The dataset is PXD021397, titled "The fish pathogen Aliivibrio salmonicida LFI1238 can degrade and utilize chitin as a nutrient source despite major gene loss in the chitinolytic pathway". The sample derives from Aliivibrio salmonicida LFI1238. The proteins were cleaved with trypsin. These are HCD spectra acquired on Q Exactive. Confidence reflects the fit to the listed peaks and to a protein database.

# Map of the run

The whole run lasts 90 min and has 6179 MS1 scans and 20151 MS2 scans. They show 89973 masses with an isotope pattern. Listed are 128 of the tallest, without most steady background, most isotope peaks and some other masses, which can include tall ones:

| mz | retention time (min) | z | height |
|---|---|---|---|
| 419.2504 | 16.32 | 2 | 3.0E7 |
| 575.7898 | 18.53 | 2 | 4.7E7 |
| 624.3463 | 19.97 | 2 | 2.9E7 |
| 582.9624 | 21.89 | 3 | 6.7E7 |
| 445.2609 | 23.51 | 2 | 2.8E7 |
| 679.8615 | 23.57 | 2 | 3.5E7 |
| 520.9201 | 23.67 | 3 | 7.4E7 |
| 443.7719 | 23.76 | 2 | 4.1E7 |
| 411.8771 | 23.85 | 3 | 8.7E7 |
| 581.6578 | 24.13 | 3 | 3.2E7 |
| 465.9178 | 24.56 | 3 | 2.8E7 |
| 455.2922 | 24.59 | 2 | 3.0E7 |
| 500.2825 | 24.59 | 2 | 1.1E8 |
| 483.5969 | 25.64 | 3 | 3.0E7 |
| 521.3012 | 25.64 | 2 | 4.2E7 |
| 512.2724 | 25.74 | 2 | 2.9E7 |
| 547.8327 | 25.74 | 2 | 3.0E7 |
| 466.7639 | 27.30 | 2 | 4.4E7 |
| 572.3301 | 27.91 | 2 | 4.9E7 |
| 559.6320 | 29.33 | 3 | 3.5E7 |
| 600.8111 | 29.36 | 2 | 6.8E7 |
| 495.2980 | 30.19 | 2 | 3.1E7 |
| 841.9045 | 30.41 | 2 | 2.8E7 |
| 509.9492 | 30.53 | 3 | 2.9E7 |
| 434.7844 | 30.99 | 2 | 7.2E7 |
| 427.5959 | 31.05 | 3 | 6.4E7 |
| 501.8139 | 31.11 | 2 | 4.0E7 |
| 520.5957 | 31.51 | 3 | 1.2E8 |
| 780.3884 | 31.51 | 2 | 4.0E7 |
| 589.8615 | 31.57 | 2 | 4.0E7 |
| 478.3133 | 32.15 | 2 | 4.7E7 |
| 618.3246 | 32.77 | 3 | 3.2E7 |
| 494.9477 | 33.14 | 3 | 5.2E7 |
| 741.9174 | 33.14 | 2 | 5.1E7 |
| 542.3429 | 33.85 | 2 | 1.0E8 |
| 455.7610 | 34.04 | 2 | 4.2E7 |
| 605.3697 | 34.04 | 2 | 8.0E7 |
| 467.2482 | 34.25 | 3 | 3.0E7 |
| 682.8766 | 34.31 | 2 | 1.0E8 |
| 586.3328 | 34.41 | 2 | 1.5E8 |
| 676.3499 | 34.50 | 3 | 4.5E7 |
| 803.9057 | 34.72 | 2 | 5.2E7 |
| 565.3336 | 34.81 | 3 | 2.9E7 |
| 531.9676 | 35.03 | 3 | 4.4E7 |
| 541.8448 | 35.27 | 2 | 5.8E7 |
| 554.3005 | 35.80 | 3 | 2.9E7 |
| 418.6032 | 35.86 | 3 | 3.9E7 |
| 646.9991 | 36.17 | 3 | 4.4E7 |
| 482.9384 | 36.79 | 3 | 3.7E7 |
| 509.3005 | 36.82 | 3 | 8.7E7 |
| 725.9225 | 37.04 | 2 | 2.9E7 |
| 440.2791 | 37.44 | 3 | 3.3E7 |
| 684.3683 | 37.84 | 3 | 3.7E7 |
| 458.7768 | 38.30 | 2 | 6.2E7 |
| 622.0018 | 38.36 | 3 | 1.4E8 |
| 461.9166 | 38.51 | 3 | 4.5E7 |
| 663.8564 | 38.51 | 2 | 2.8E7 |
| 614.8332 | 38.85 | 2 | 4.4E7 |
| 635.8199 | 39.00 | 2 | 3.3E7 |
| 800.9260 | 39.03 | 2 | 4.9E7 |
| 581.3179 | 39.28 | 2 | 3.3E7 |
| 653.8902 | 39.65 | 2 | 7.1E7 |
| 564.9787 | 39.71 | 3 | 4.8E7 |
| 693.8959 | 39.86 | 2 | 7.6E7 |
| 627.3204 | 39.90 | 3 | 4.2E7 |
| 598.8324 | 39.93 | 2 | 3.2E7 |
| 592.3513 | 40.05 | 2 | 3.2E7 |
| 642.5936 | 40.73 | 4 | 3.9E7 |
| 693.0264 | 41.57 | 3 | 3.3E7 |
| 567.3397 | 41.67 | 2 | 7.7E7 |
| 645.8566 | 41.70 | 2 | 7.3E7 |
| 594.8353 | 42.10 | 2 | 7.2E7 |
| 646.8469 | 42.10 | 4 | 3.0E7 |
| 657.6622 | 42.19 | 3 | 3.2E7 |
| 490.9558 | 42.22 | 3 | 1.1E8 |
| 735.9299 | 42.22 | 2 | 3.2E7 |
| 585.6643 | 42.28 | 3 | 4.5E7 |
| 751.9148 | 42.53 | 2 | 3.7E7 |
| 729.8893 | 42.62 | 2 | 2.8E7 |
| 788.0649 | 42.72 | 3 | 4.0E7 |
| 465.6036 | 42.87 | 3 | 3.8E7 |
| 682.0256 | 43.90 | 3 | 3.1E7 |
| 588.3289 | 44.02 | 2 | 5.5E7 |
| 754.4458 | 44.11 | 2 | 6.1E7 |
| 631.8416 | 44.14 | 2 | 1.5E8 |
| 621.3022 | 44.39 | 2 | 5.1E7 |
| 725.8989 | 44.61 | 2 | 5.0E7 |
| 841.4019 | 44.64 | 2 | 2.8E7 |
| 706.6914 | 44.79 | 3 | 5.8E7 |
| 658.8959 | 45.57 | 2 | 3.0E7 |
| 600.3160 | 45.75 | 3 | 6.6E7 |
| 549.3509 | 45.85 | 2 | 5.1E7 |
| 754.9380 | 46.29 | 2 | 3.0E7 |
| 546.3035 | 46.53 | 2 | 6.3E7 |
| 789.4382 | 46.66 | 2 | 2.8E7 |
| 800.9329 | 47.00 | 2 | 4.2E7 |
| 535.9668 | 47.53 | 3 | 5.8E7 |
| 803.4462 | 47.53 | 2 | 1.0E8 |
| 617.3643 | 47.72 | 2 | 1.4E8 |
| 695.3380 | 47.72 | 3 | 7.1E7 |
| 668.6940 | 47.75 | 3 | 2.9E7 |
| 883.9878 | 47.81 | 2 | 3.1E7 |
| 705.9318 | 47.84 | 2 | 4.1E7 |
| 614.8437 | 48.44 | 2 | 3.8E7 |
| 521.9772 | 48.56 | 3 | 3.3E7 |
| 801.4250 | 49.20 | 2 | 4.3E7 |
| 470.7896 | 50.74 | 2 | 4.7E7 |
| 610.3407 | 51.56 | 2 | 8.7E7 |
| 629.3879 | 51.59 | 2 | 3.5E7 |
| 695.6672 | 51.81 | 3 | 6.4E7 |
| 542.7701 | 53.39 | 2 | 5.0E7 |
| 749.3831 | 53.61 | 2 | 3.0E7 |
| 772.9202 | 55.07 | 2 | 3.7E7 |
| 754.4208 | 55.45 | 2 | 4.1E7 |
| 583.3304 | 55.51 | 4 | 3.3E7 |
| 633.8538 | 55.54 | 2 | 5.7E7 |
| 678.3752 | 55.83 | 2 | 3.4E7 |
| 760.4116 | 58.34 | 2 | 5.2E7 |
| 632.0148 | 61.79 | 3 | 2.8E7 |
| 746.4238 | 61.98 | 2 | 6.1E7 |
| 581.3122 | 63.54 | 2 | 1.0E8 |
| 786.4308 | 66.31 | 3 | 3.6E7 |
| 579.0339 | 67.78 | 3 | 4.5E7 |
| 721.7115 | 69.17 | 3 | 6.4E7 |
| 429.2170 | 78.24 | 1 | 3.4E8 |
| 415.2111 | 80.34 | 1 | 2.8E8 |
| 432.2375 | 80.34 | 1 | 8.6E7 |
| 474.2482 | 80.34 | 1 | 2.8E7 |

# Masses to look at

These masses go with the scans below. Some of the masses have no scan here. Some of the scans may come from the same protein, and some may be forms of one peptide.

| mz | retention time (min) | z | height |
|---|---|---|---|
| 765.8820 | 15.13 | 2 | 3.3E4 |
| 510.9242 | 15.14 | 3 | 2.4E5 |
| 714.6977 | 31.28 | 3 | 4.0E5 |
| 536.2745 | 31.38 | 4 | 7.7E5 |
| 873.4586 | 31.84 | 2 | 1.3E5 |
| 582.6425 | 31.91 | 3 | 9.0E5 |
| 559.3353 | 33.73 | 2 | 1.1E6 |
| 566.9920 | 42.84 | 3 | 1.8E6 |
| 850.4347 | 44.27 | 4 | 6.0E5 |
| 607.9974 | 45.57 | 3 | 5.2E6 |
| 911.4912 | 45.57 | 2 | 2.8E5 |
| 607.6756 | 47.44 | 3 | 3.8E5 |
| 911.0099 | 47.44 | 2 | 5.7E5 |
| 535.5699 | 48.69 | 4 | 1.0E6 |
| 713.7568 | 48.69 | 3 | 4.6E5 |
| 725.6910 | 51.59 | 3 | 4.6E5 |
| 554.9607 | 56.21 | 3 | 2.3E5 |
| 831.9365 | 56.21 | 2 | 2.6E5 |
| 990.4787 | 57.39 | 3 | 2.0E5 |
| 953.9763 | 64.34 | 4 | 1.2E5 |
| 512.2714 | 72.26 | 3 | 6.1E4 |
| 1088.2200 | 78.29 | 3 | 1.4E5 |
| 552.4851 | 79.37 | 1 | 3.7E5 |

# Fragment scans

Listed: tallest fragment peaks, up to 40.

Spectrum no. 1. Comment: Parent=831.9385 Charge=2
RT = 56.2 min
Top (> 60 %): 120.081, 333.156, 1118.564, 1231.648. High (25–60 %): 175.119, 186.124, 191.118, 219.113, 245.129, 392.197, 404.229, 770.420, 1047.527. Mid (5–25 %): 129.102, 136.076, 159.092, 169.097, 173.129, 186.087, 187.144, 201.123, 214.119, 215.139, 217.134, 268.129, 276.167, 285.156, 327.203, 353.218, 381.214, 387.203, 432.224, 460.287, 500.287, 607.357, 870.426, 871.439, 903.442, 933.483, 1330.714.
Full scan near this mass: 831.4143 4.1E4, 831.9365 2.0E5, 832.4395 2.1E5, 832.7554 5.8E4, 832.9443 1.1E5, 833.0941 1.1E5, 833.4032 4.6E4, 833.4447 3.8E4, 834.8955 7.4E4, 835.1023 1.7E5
Peptide call: FANVLANYYFALTR
Reliability: confident, 99%
Protein: Corrinoid adenosyltransferase (VSAL_II1072, B6EPW3)
Fragment ions:
F immonium 120.08
Y immonium 136.08
y1 175.12
AN internal 186.09
NV-CO internal 186.12
LT-CO internal 187.14
a2 191.12
NV internal 214.12
LT internal 215.14
b2 219.11
y2 276.17
ANV internal 285.16
NVL internal 327.20
b3 333.16
a4 404.23
b4 432.22
y4 460.29
y5 607.36
y6 770.42
y7 933.48
y8 1047.53
y9 1118.56
y10 1231.65
y11 1330.71

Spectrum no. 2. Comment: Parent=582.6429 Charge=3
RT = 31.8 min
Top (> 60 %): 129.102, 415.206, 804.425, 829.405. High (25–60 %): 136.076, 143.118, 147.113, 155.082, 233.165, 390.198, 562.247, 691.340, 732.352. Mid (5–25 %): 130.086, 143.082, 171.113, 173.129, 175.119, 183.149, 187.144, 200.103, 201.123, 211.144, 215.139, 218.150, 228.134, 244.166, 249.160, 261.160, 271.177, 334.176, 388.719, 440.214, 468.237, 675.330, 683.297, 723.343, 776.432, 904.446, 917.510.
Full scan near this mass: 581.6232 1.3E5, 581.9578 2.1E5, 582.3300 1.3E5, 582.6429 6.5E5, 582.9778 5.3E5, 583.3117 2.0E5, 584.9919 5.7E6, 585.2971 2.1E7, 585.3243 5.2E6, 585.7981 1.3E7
Peptide call: LNDKGYIIPGLGDAGDK
Reliability: confident, 99%
Protein: Uracil phosphoribosyltransferase (upp, B6EJU2)
Fragment ions:
y1-H2O 129.10
y1-NH3 130.09
Y immonium 136.08
GL-CO internal 143.12
y1 147.11
PG internal 155.08
GL internal 171.11
IP-CO internal 183.15
IP internal 211.14
b2 228.13
GYI internal 334.18
y4 390.20
y9(2+) 415.21
PGLGD internal 440.21
y6 562.25
y7 675.33
b6 691.34
y8 732.35
a7 776.43
b7 804.43
y9 829.41
b8 917.51

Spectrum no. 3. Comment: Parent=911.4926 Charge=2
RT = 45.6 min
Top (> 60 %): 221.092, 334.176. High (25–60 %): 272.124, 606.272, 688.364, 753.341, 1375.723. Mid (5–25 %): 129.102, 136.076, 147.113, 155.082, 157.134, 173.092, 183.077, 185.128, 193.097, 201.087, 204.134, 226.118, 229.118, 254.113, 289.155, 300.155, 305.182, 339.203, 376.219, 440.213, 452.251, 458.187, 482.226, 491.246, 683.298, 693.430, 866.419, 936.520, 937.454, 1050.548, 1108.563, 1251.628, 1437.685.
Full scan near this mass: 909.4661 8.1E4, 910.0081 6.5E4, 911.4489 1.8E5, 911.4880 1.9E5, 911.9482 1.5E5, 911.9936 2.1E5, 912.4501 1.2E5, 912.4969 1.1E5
Peptide call: GYIIPGLGDAGDKIFGTK
Reliability: confident, 99%
Protein: Uracil phosphoribosyltransferase (upp, B6EJU2)
Fragment ions:
y1-H2O 129.10
Y immonium 136.08
y1 147.11
PG internal 155.08
a2 193.10
b2 221.09
y3 305.18
b3 334.18
PGLGD internal 440.21
y4 452.25
y14(2+) 688.36
y6 693.43
y9 936.52
y11 1108.56
y14 1375.72

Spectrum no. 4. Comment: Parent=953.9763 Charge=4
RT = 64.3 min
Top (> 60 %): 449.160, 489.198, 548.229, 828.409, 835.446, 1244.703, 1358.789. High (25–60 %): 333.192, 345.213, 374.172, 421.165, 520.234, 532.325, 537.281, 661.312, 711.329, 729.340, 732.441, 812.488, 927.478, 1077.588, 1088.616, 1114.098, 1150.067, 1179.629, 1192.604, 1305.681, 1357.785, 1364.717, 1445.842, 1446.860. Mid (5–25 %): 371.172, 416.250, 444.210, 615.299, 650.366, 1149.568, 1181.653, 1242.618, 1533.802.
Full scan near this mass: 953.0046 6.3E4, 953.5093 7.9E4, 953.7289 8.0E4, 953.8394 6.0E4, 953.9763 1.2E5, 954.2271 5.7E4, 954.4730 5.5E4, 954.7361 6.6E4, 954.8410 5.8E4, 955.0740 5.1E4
Peptide call: ADKEADVVVTSGGVSVGEADYTKDILDELGQIGFWK with an M+1 precursor
Reliability: probable, 90%
Protein: Molybdopterin molybdenumtransferase (moeA, B6EGN7)
Fragment ions:
y2 333.19
b4 444.21
y4 537.28
b13(2+) 615.30
y5 650.37
b7-H2O 711.33
b7 729.34
b8 828.41
y7 835.45
b9 927.48
y20(2+) 1149.57
y20(2+)+i 1150.07
y10 1192.60
y22(2+) 1242.62
y11 1305.68
y13 1533.80

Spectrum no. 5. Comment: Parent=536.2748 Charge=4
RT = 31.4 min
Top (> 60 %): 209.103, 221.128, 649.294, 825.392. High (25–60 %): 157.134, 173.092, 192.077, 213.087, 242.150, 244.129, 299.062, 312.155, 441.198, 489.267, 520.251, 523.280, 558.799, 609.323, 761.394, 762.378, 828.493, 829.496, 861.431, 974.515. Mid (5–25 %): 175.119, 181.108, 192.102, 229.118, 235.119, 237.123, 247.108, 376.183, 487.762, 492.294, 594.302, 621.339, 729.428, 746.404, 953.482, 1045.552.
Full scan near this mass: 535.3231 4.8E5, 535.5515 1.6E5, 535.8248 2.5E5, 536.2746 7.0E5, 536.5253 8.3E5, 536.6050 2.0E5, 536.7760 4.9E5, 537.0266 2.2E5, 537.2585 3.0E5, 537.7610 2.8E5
Peptide call: AHPDVELYTAAIDEKLNDK
Reliability: confident, 99%
Protein: Uracil phosphoribosyltransferase (upp, B6EJU2)
Fragment ions:
TA internal 173.09
a2 181.11
b2 209.10
PD internal 213.09
VE internal 229.12
HP internal 235.12
y2-H2O 244.13
PDV internal 312.16
y3 376.18
PDVE internal 441.20
y8(2+) 487.76
y4 489.27
b5 520.25
y9(2+) 523.28
y10(2+) 558.80
y11(2+) 609.32
b6 649.29
y6 746.40
b7 762.38
y7 861.43
y8 974.52
y9 1045.55

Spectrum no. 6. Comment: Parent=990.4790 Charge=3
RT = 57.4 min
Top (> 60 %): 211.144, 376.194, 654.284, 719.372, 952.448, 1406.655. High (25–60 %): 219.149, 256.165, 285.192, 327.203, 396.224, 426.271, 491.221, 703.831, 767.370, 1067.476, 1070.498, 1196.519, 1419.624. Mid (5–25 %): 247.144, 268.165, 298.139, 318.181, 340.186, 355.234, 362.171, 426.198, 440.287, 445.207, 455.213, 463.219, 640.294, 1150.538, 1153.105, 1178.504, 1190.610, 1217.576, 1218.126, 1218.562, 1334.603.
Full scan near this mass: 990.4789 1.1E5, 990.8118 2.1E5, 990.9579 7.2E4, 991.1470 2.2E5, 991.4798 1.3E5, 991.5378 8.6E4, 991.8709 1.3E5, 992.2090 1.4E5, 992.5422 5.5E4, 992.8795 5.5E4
Peptide call: VAFFSTGDELTPLGQPLEDGQIYDSNR
Reliability: probable, 90%
Protein: Molybdopterin molybdenumtransferase (moeA, B6EGN7)
Fragment ions:
PL internal 211.14
PLG internal 268.17
b3 318.18
PLE internal 340.19
y3 376.19
PLGQ internal 396.22
PLED internal 455.21
y4 491.22
PLEDGQ internal 640.29
y5 654.28
y12(2+) 703.83
y6 767.37
y8 952.45
y9 1067.48
b11-H2O 1150.54
y10-H2O 1178.50
y10 1196.52
y12 1406.66

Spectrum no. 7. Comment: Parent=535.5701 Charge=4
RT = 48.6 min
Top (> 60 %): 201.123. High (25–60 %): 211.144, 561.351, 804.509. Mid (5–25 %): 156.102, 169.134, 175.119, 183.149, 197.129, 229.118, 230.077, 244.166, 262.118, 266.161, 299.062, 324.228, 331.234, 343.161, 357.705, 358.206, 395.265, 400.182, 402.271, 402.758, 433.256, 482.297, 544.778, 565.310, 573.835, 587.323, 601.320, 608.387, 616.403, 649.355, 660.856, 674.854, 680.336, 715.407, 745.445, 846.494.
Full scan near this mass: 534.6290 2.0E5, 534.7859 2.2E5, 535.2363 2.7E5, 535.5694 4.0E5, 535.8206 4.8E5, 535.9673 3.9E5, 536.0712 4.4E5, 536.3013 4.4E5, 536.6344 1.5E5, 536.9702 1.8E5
Peptide call: DIPLIASLGINDIPVVHKPK
Reliability: probable, 90%
Protein: Molybdopterin molybdenumtransferase (moeA, B6EGN7)
Fragment ions:
a2 201.12
b2 229.12
y2 244.17
IPL internal 324.23
IND internal 343.16
PLIA internal 395.27
GIND internal 400.18
y7(2+) 402.76
PVVH internal 433.26
PLIAS internal 482.30
PVVHK internal 561.35
y10(2+) 573.84
y5 608.39
y7 804.51
Probably co-isolated: FNQIGSLTETLAAIK/3 at m/z 535.97, with b2 262.12, y3 331.23, y4 402.27, y6 616.40, y7 745.45, y8 846.49

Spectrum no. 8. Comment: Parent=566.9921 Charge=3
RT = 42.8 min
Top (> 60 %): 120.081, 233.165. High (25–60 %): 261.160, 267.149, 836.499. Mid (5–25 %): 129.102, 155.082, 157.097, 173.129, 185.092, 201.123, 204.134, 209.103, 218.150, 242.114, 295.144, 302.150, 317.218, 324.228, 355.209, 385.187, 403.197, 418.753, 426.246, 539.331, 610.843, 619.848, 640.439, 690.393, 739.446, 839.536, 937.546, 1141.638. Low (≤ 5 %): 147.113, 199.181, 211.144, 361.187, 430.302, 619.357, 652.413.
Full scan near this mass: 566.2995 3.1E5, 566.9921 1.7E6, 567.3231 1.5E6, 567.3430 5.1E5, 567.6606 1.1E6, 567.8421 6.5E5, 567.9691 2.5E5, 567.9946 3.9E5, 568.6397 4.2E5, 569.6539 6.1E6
Peptide call: FIISPGFTPSLLAHAK
Reliability: confident, 99%
Protein: 2-dehydro-3-deoxy-phosphogluconate aldolase (eda, B6EGS5)
Fragment ions:
F immonium 120.08
y1-H2O 129.10
y1 147.11
PG internal 155.08
SP-CO internal 157.10
SP internal 185.09
y2-NH3 201.12
AH internal 209.10
y2 218.15
a2 233.17
SPG internal 242.11
b2 261.16
PGF internal 302.15
y3 355.21
PGFT internal 403.20
y8(2+) 418.75
y4 426.25
y5 539.33
y12-H2O(2+) 610.84
PSLLAH internal 619.36
y12(2+) 619.85
y6 652.41
y7 739.45
y8 836.50
y9 937.55
y11 1141.64
Probably co-isolated: FFAQPILLGK/2 at m/z 567.34, with y2 204.13, b2 295.14, y3 317.22, y4 430.30, y6 640.44, y8 839.54

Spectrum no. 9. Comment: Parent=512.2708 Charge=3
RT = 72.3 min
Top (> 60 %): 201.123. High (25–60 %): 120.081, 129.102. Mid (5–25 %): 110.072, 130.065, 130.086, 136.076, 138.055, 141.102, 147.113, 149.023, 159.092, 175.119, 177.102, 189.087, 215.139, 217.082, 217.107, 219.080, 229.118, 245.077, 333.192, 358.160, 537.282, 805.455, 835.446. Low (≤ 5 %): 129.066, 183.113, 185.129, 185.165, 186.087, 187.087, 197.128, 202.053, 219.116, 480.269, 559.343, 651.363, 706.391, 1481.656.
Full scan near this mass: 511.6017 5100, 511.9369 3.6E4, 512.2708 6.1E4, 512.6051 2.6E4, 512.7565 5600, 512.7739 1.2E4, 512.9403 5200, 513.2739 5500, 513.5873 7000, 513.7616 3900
Peptide call: DILDELGQIGFWK with an M+1 precursor
Reliability: confident, 99%
Protein: Molybdopterin molybdenumtransferase (moeA, B6EGN7)
Fragment ions:
F immonium 120.08
y1-H2O 129.10
y1-NH3 130.09
y1 147.11
W immonium 159.09
GQ internal 186.09
a2 201.12
DE-CO internal 217.08
b2 229.12
DE internal 245.08
y2 333.19
LDE internal 358.16
y4 537.28
y7 835.45

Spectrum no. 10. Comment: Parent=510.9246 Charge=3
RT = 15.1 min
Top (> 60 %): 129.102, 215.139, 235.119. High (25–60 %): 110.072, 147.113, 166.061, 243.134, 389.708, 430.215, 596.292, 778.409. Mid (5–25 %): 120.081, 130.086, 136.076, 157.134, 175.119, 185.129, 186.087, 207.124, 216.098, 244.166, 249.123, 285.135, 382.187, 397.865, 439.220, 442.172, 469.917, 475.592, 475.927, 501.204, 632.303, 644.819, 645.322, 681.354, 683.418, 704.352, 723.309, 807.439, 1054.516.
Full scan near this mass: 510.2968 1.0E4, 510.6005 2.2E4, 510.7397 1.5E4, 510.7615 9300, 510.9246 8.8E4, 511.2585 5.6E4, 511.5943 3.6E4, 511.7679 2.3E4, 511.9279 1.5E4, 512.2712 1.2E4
Peptide call: IEPHFEPGGKYEK
Reliability: confident, 99%
Protein: Na(+)-translocating NADH-quinone reductase subunit B (nqrB, B6EIC4)
Fragment ions:
H immonium 110.07
F immonium 120.08
y1-H2O 129.10
y1-NH3 130.09
Y immonium 136.08
y1 147.11
PH-CO internal 207.12
a2 215.14
PH internal 235.12
b2 243.13
HF internal 285.14
PHF internal 382.19
y7(2+) 389.71
y10(3+) 397.87
y11(3+) 430.22
y3 439.22
y10(2+) 596.29
PGGKYE internal 632.30
y11(2+) 644.82
y11(2+)+i 645.32
y6 681.35
y7 778.41
y9 1054.52

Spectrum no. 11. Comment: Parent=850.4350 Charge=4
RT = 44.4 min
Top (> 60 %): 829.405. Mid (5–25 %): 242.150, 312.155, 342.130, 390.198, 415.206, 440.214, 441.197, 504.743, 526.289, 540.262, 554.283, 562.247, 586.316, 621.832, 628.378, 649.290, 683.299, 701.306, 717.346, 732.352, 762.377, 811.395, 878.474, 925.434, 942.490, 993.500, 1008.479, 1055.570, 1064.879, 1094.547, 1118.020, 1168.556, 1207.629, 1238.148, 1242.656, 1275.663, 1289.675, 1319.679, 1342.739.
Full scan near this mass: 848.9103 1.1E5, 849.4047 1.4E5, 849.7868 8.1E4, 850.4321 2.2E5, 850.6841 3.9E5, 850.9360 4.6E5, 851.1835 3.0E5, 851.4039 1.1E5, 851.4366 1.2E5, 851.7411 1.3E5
Compared with scan 2, the neutral mass is about 1652.80 Da heavier. The peaks in common include scan 2's y4, y6, y8, y9 and y9(2+).
Peptide call: AHPDVELYTAAIDEKLNDKGYIIPGLGDAGDK
Reliability: probable, 90%
Protein: Uracil phosphoribosyltransferase (upp, B6EJU2)
Fragment ions:
PDV internal 312.16
y4 390.20
y9(2+) 415.21
PGLGD internal 440.21
PDVE internal 441.20
b9-H2O(2+) 504.74
b10-H2O(2+) 540.26
PDVEL internal 554.28
y6 562.25
b6 649.29
PDVELY internal 717.35
y8 732.35
b7 762.38
y9-H2O 811.40
y9 829.41
b8 925.43
y10 942.49
b9-H2O 1008.48
y11 1055.57
b11 1168.56
y13 1275.66
Probably co-isolated: VFNDRGQLLAGAVLTDSYPSGVIR/3 at m/z 850.13, with y6 628.38, y8 878.47, y9 993.50, y10 1094.55, y11 1207.63, b12 1242.66

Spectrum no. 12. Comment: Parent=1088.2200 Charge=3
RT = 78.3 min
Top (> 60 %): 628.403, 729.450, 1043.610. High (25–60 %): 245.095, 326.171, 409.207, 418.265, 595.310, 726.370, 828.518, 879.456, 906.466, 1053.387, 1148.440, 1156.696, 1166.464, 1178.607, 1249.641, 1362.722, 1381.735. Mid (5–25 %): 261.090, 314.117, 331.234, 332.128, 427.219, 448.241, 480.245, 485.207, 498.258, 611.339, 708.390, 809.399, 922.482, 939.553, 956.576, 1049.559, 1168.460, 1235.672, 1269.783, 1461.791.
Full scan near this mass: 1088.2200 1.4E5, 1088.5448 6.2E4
Peptide call: M[Oxidation]DC[Carbamidomethyl]C[Carbamidomethyl]ATQGLIPVETALDTLLSQVTPISLAK with an M+1 precursor
Reliability: probable, 90%
Protein: Molybdopterin molybdenumtransferase (moeA, B6EGN7)
Fragment ions:
PVE internal 326.17
y3 331.23
y4 418.27
PVET internal 427.22
PVETA internal 498.26
PVETAL internal 611.34
y6 628.40
y7 729.45
y8 828.52
y9-NH3 939.55
y9 956.58
y10 1043.61
b9 1053.39
y11 1156.70
b10 1166.46
y12 1269.78

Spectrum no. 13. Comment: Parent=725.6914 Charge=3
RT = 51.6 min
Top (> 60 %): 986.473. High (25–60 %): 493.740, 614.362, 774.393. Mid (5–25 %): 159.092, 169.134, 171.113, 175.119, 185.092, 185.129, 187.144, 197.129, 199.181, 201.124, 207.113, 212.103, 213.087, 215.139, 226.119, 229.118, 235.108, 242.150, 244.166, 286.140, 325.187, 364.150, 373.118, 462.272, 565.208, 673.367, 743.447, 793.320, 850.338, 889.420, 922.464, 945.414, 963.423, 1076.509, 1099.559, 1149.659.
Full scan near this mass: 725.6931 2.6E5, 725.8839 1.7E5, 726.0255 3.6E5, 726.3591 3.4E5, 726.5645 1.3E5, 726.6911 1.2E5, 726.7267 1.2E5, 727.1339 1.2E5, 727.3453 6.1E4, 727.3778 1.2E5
Peptide call: FGC[Carbamidomethyl]EAIDLGIIPDC[Carbamidomethyl]PQTLR
Reliability: confident, 99%
Protein: Molybdopterin molybdenumtransferase (moeA, B6EGN7)
Fragment ions:
LG internal 171.11
y1 175.12
PD-CO internal 185.09
AI internal 185.13
TL-CO internal 187.14
TL-H2O internal 197.13
ID-CO internal 201.12
PD internal 213.09
TL internal 215.14
PQ internal 226.12
ID internal 229.12
DLG internal 286.14
PDC[Carbamidomethyl] internal 373.12
y8(2+) 493.74
b5 565.21
y5 614.36
y6 774.39
b7 793.32
y7 889.42
b9-H2O 945.41
b9 963.42
y8 986.47
b10 1076.51
y9 1099.56

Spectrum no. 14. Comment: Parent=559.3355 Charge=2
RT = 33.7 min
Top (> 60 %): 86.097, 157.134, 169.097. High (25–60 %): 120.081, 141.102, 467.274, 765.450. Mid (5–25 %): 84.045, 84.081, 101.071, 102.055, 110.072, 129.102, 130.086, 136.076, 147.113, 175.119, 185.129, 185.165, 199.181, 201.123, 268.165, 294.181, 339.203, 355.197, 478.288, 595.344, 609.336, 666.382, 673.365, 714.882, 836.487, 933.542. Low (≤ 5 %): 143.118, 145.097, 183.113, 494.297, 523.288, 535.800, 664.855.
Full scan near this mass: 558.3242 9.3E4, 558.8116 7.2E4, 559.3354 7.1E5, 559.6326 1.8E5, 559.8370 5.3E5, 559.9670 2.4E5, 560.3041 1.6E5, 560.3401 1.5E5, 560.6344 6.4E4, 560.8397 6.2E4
Peptide call: AIPAVATTVFK
Reliability: confident, 99%
Protein: Molybdopterin molybdenumtransferase (moeA, B6EGN7)
Fragment ions:
K-NH3 immonium 84.08
L/I immonium 86.10
F immonium 120.08
y1-H2O 129.10
y1-NH3 130.09
PA-CO internal 141.10
y1 147.11
a2 157.13
PA internal 169.10
TV-H2O internal 183.11
b2 185.13
TV internal 201.12
PAV internal 268.17
y2 294.18
PAVA internal 339.20
y9(2+) 467.27
y4 494.30
y5 595.34
y6 666.38
y7 765.45
y8 836.49
y9 933.54

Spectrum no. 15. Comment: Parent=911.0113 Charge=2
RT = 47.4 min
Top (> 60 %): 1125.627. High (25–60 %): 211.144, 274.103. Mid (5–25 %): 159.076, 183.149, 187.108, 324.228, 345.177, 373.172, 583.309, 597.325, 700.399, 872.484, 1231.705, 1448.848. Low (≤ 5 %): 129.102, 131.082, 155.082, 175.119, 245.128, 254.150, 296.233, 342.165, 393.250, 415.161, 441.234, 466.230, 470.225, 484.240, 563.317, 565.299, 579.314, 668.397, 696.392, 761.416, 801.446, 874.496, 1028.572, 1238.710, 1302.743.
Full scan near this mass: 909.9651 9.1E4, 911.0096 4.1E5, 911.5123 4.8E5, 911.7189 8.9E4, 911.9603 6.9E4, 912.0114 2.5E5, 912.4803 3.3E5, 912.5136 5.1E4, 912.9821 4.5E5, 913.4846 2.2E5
Peptide call: SADVPLIPGVATPSEVIR
Reliability: confident, 99%
Protein: 2-dehydro-3-deoxy-phosphogluconate aldolase (eda, B6EGS5)
Fragment ions:
a2 131.08
PG internal 155.08
b2 159.08
y1 175.12
PL-CO internal 183.15
PL internal 211.14
PGV internal 254.15
b3 274.10
PLI internal 324.23
a4 345.18
b4 373.17
b5 470.23
y11(2+) 563.32
b6-H2O 565.30
b6 583.31
a7 668.40
b7 696.39
y6 700.40
y7 801.45
y8 872.48
y10 1028.57
y11 1125.63
y12 1238.71
y14 1448.85

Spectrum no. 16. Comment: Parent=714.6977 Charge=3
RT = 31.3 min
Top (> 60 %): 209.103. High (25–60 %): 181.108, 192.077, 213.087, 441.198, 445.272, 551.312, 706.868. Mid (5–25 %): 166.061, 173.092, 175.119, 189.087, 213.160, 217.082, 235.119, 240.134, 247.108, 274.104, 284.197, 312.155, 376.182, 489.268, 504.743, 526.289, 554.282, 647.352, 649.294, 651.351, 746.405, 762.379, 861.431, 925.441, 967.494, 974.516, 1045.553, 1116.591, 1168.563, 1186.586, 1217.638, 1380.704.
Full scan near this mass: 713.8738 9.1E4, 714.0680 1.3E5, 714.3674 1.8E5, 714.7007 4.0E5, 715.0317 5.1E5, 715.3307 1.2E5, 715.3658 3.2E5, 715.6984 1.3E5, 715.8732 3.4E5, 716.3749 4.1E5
The same neutral mass as scan 5, in a different charge state and at about the same time. Shared peaks include scan 5's b6, b7, y3, y4, y6, y7, y8 and y9.
Peptide call: AHPDVELYTAAIDEKLNDK
Reliability: confident, 99%
Protein: Uracil phosphoribosyltransferase (upp, B6EJU2)
Fragment ions:
TA internal 173.09
a2 181.11
b2 209.10
PD internal 213.09
HP internal 235.12
PDV internal 312.16
y3 376.18
PDVE internal 441.20
y4 489.27
b9-H2O(2+) 504.74
PDVEL internal 554.28
b6 649.29
y6 746.41
b7 762.38
y7 861.43
b8 925.44
y17(2+) 967.49
y8 974.52
y9 1045.55
y10 1116.59
b11 1168.56
y11 1217.64
y12 1380.70

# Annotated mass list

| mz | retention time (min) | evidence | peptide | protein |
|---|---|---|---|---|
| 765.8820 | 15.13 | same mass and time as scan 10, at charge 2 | IEPHFEPGGKYEK | nqrB |
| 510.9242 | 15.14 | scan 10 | IEPHFEPGGKYEK | nqrB |
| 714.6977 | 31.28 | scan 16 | AHPDVELYTAAIDEKLNDK | upp |
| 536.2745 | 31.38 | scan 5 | AHPDVELYTAAIDEKLNDK | upp |
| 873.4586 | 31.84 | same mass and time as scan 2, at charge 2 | LNDKGYIIPGLGDAGDK | upp |
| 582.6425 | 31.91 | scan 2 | LNDKGYIIPGLGDAGDK | upp |
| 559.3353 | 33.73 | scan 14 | AIPAVATTVFK | moeA |
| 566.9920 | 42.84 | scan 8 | FIISPGFTPSLLAHAK | eda |
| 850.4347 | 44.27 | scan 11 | AHPDVELYTAAIDEKLNDKGYIIPGLGDAGDK | upp |
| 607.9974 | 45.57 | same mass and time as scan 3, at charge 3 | GYIIPGLGDAGDKIFGTK | upp |
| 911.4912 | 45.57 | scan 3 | GYIIPGLGDAGDKIFGTK | upp |
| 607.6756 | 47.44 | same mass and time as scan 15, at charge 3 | SADVPLIPGVATPSEVIR | eda |
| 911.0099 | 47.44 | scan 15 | SADVPLIPGVATPSEVIR | eda |
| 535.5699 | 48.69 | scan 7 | DIPLIASLGINDIPVVHKPK | moeA |
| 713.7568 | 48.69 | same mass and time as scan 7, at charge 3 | DIPLIASLGINDIPVVHKPK | moeA |
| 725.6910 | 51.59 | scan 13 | FGC[Carbamidomethyl]EAIDLGIIPDC[Carbamidomethyl]PQTLR | moeA |
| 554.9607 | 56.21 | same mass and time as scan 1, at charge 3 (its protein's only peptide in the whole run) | FANVLANYYFALTR | Corrinoid adenosyltransferase (B6EPW3) (rests on one peptide) |
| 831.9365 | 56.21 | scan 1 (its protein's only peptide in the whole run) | FANVLANYYFALTR | Corrinoid adenosyltransferase (B6EPW3) (rests on one peptide) |
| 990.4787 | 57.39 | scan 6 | VAFFSTGDELTPLGQPLEDGQIYDSNR | moeA |
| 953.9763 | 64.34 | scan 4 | ADKEADVVVTSGGVSVGEADYTKDILDELGQIGFWK with an M+1 precursor | moeA |
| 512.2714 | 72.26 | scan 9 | DILDELGQIGFWK with an M+1 precursor | moeA |
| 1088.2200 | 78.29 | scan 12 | M[Oxidation]DC[Carbamidomethyl]C[Carbamidomethyl]ATQGLIPVETALDTLLSQVTPISLAK with an M+1 precursor | moeA |
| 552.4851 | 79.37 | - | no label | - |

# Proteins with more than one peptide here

- Scans 2, 3, 5, 11 and 16: 4 peptides of Uracil phosphoribosyltransferase (upp, B6EJU2). These scans cover residues 172-208 of its 208 residues.
- Scans 4, 6, 7, 9, 12, 13 and 14: 7 peptides of Molybdopterin molybdenumtransferase (moeA, B6EGN7). These scans cover residues 1-30, 165-211, 221-239, 245-280 and 335-345 of its 414 residues.
- Scans 8 and 15: 2 peptides of 2-dehydro-3-deoxy-phosphogluconate aldolase (eda, B6EGS5). These scans cover residues 89-122 of its 211 residues.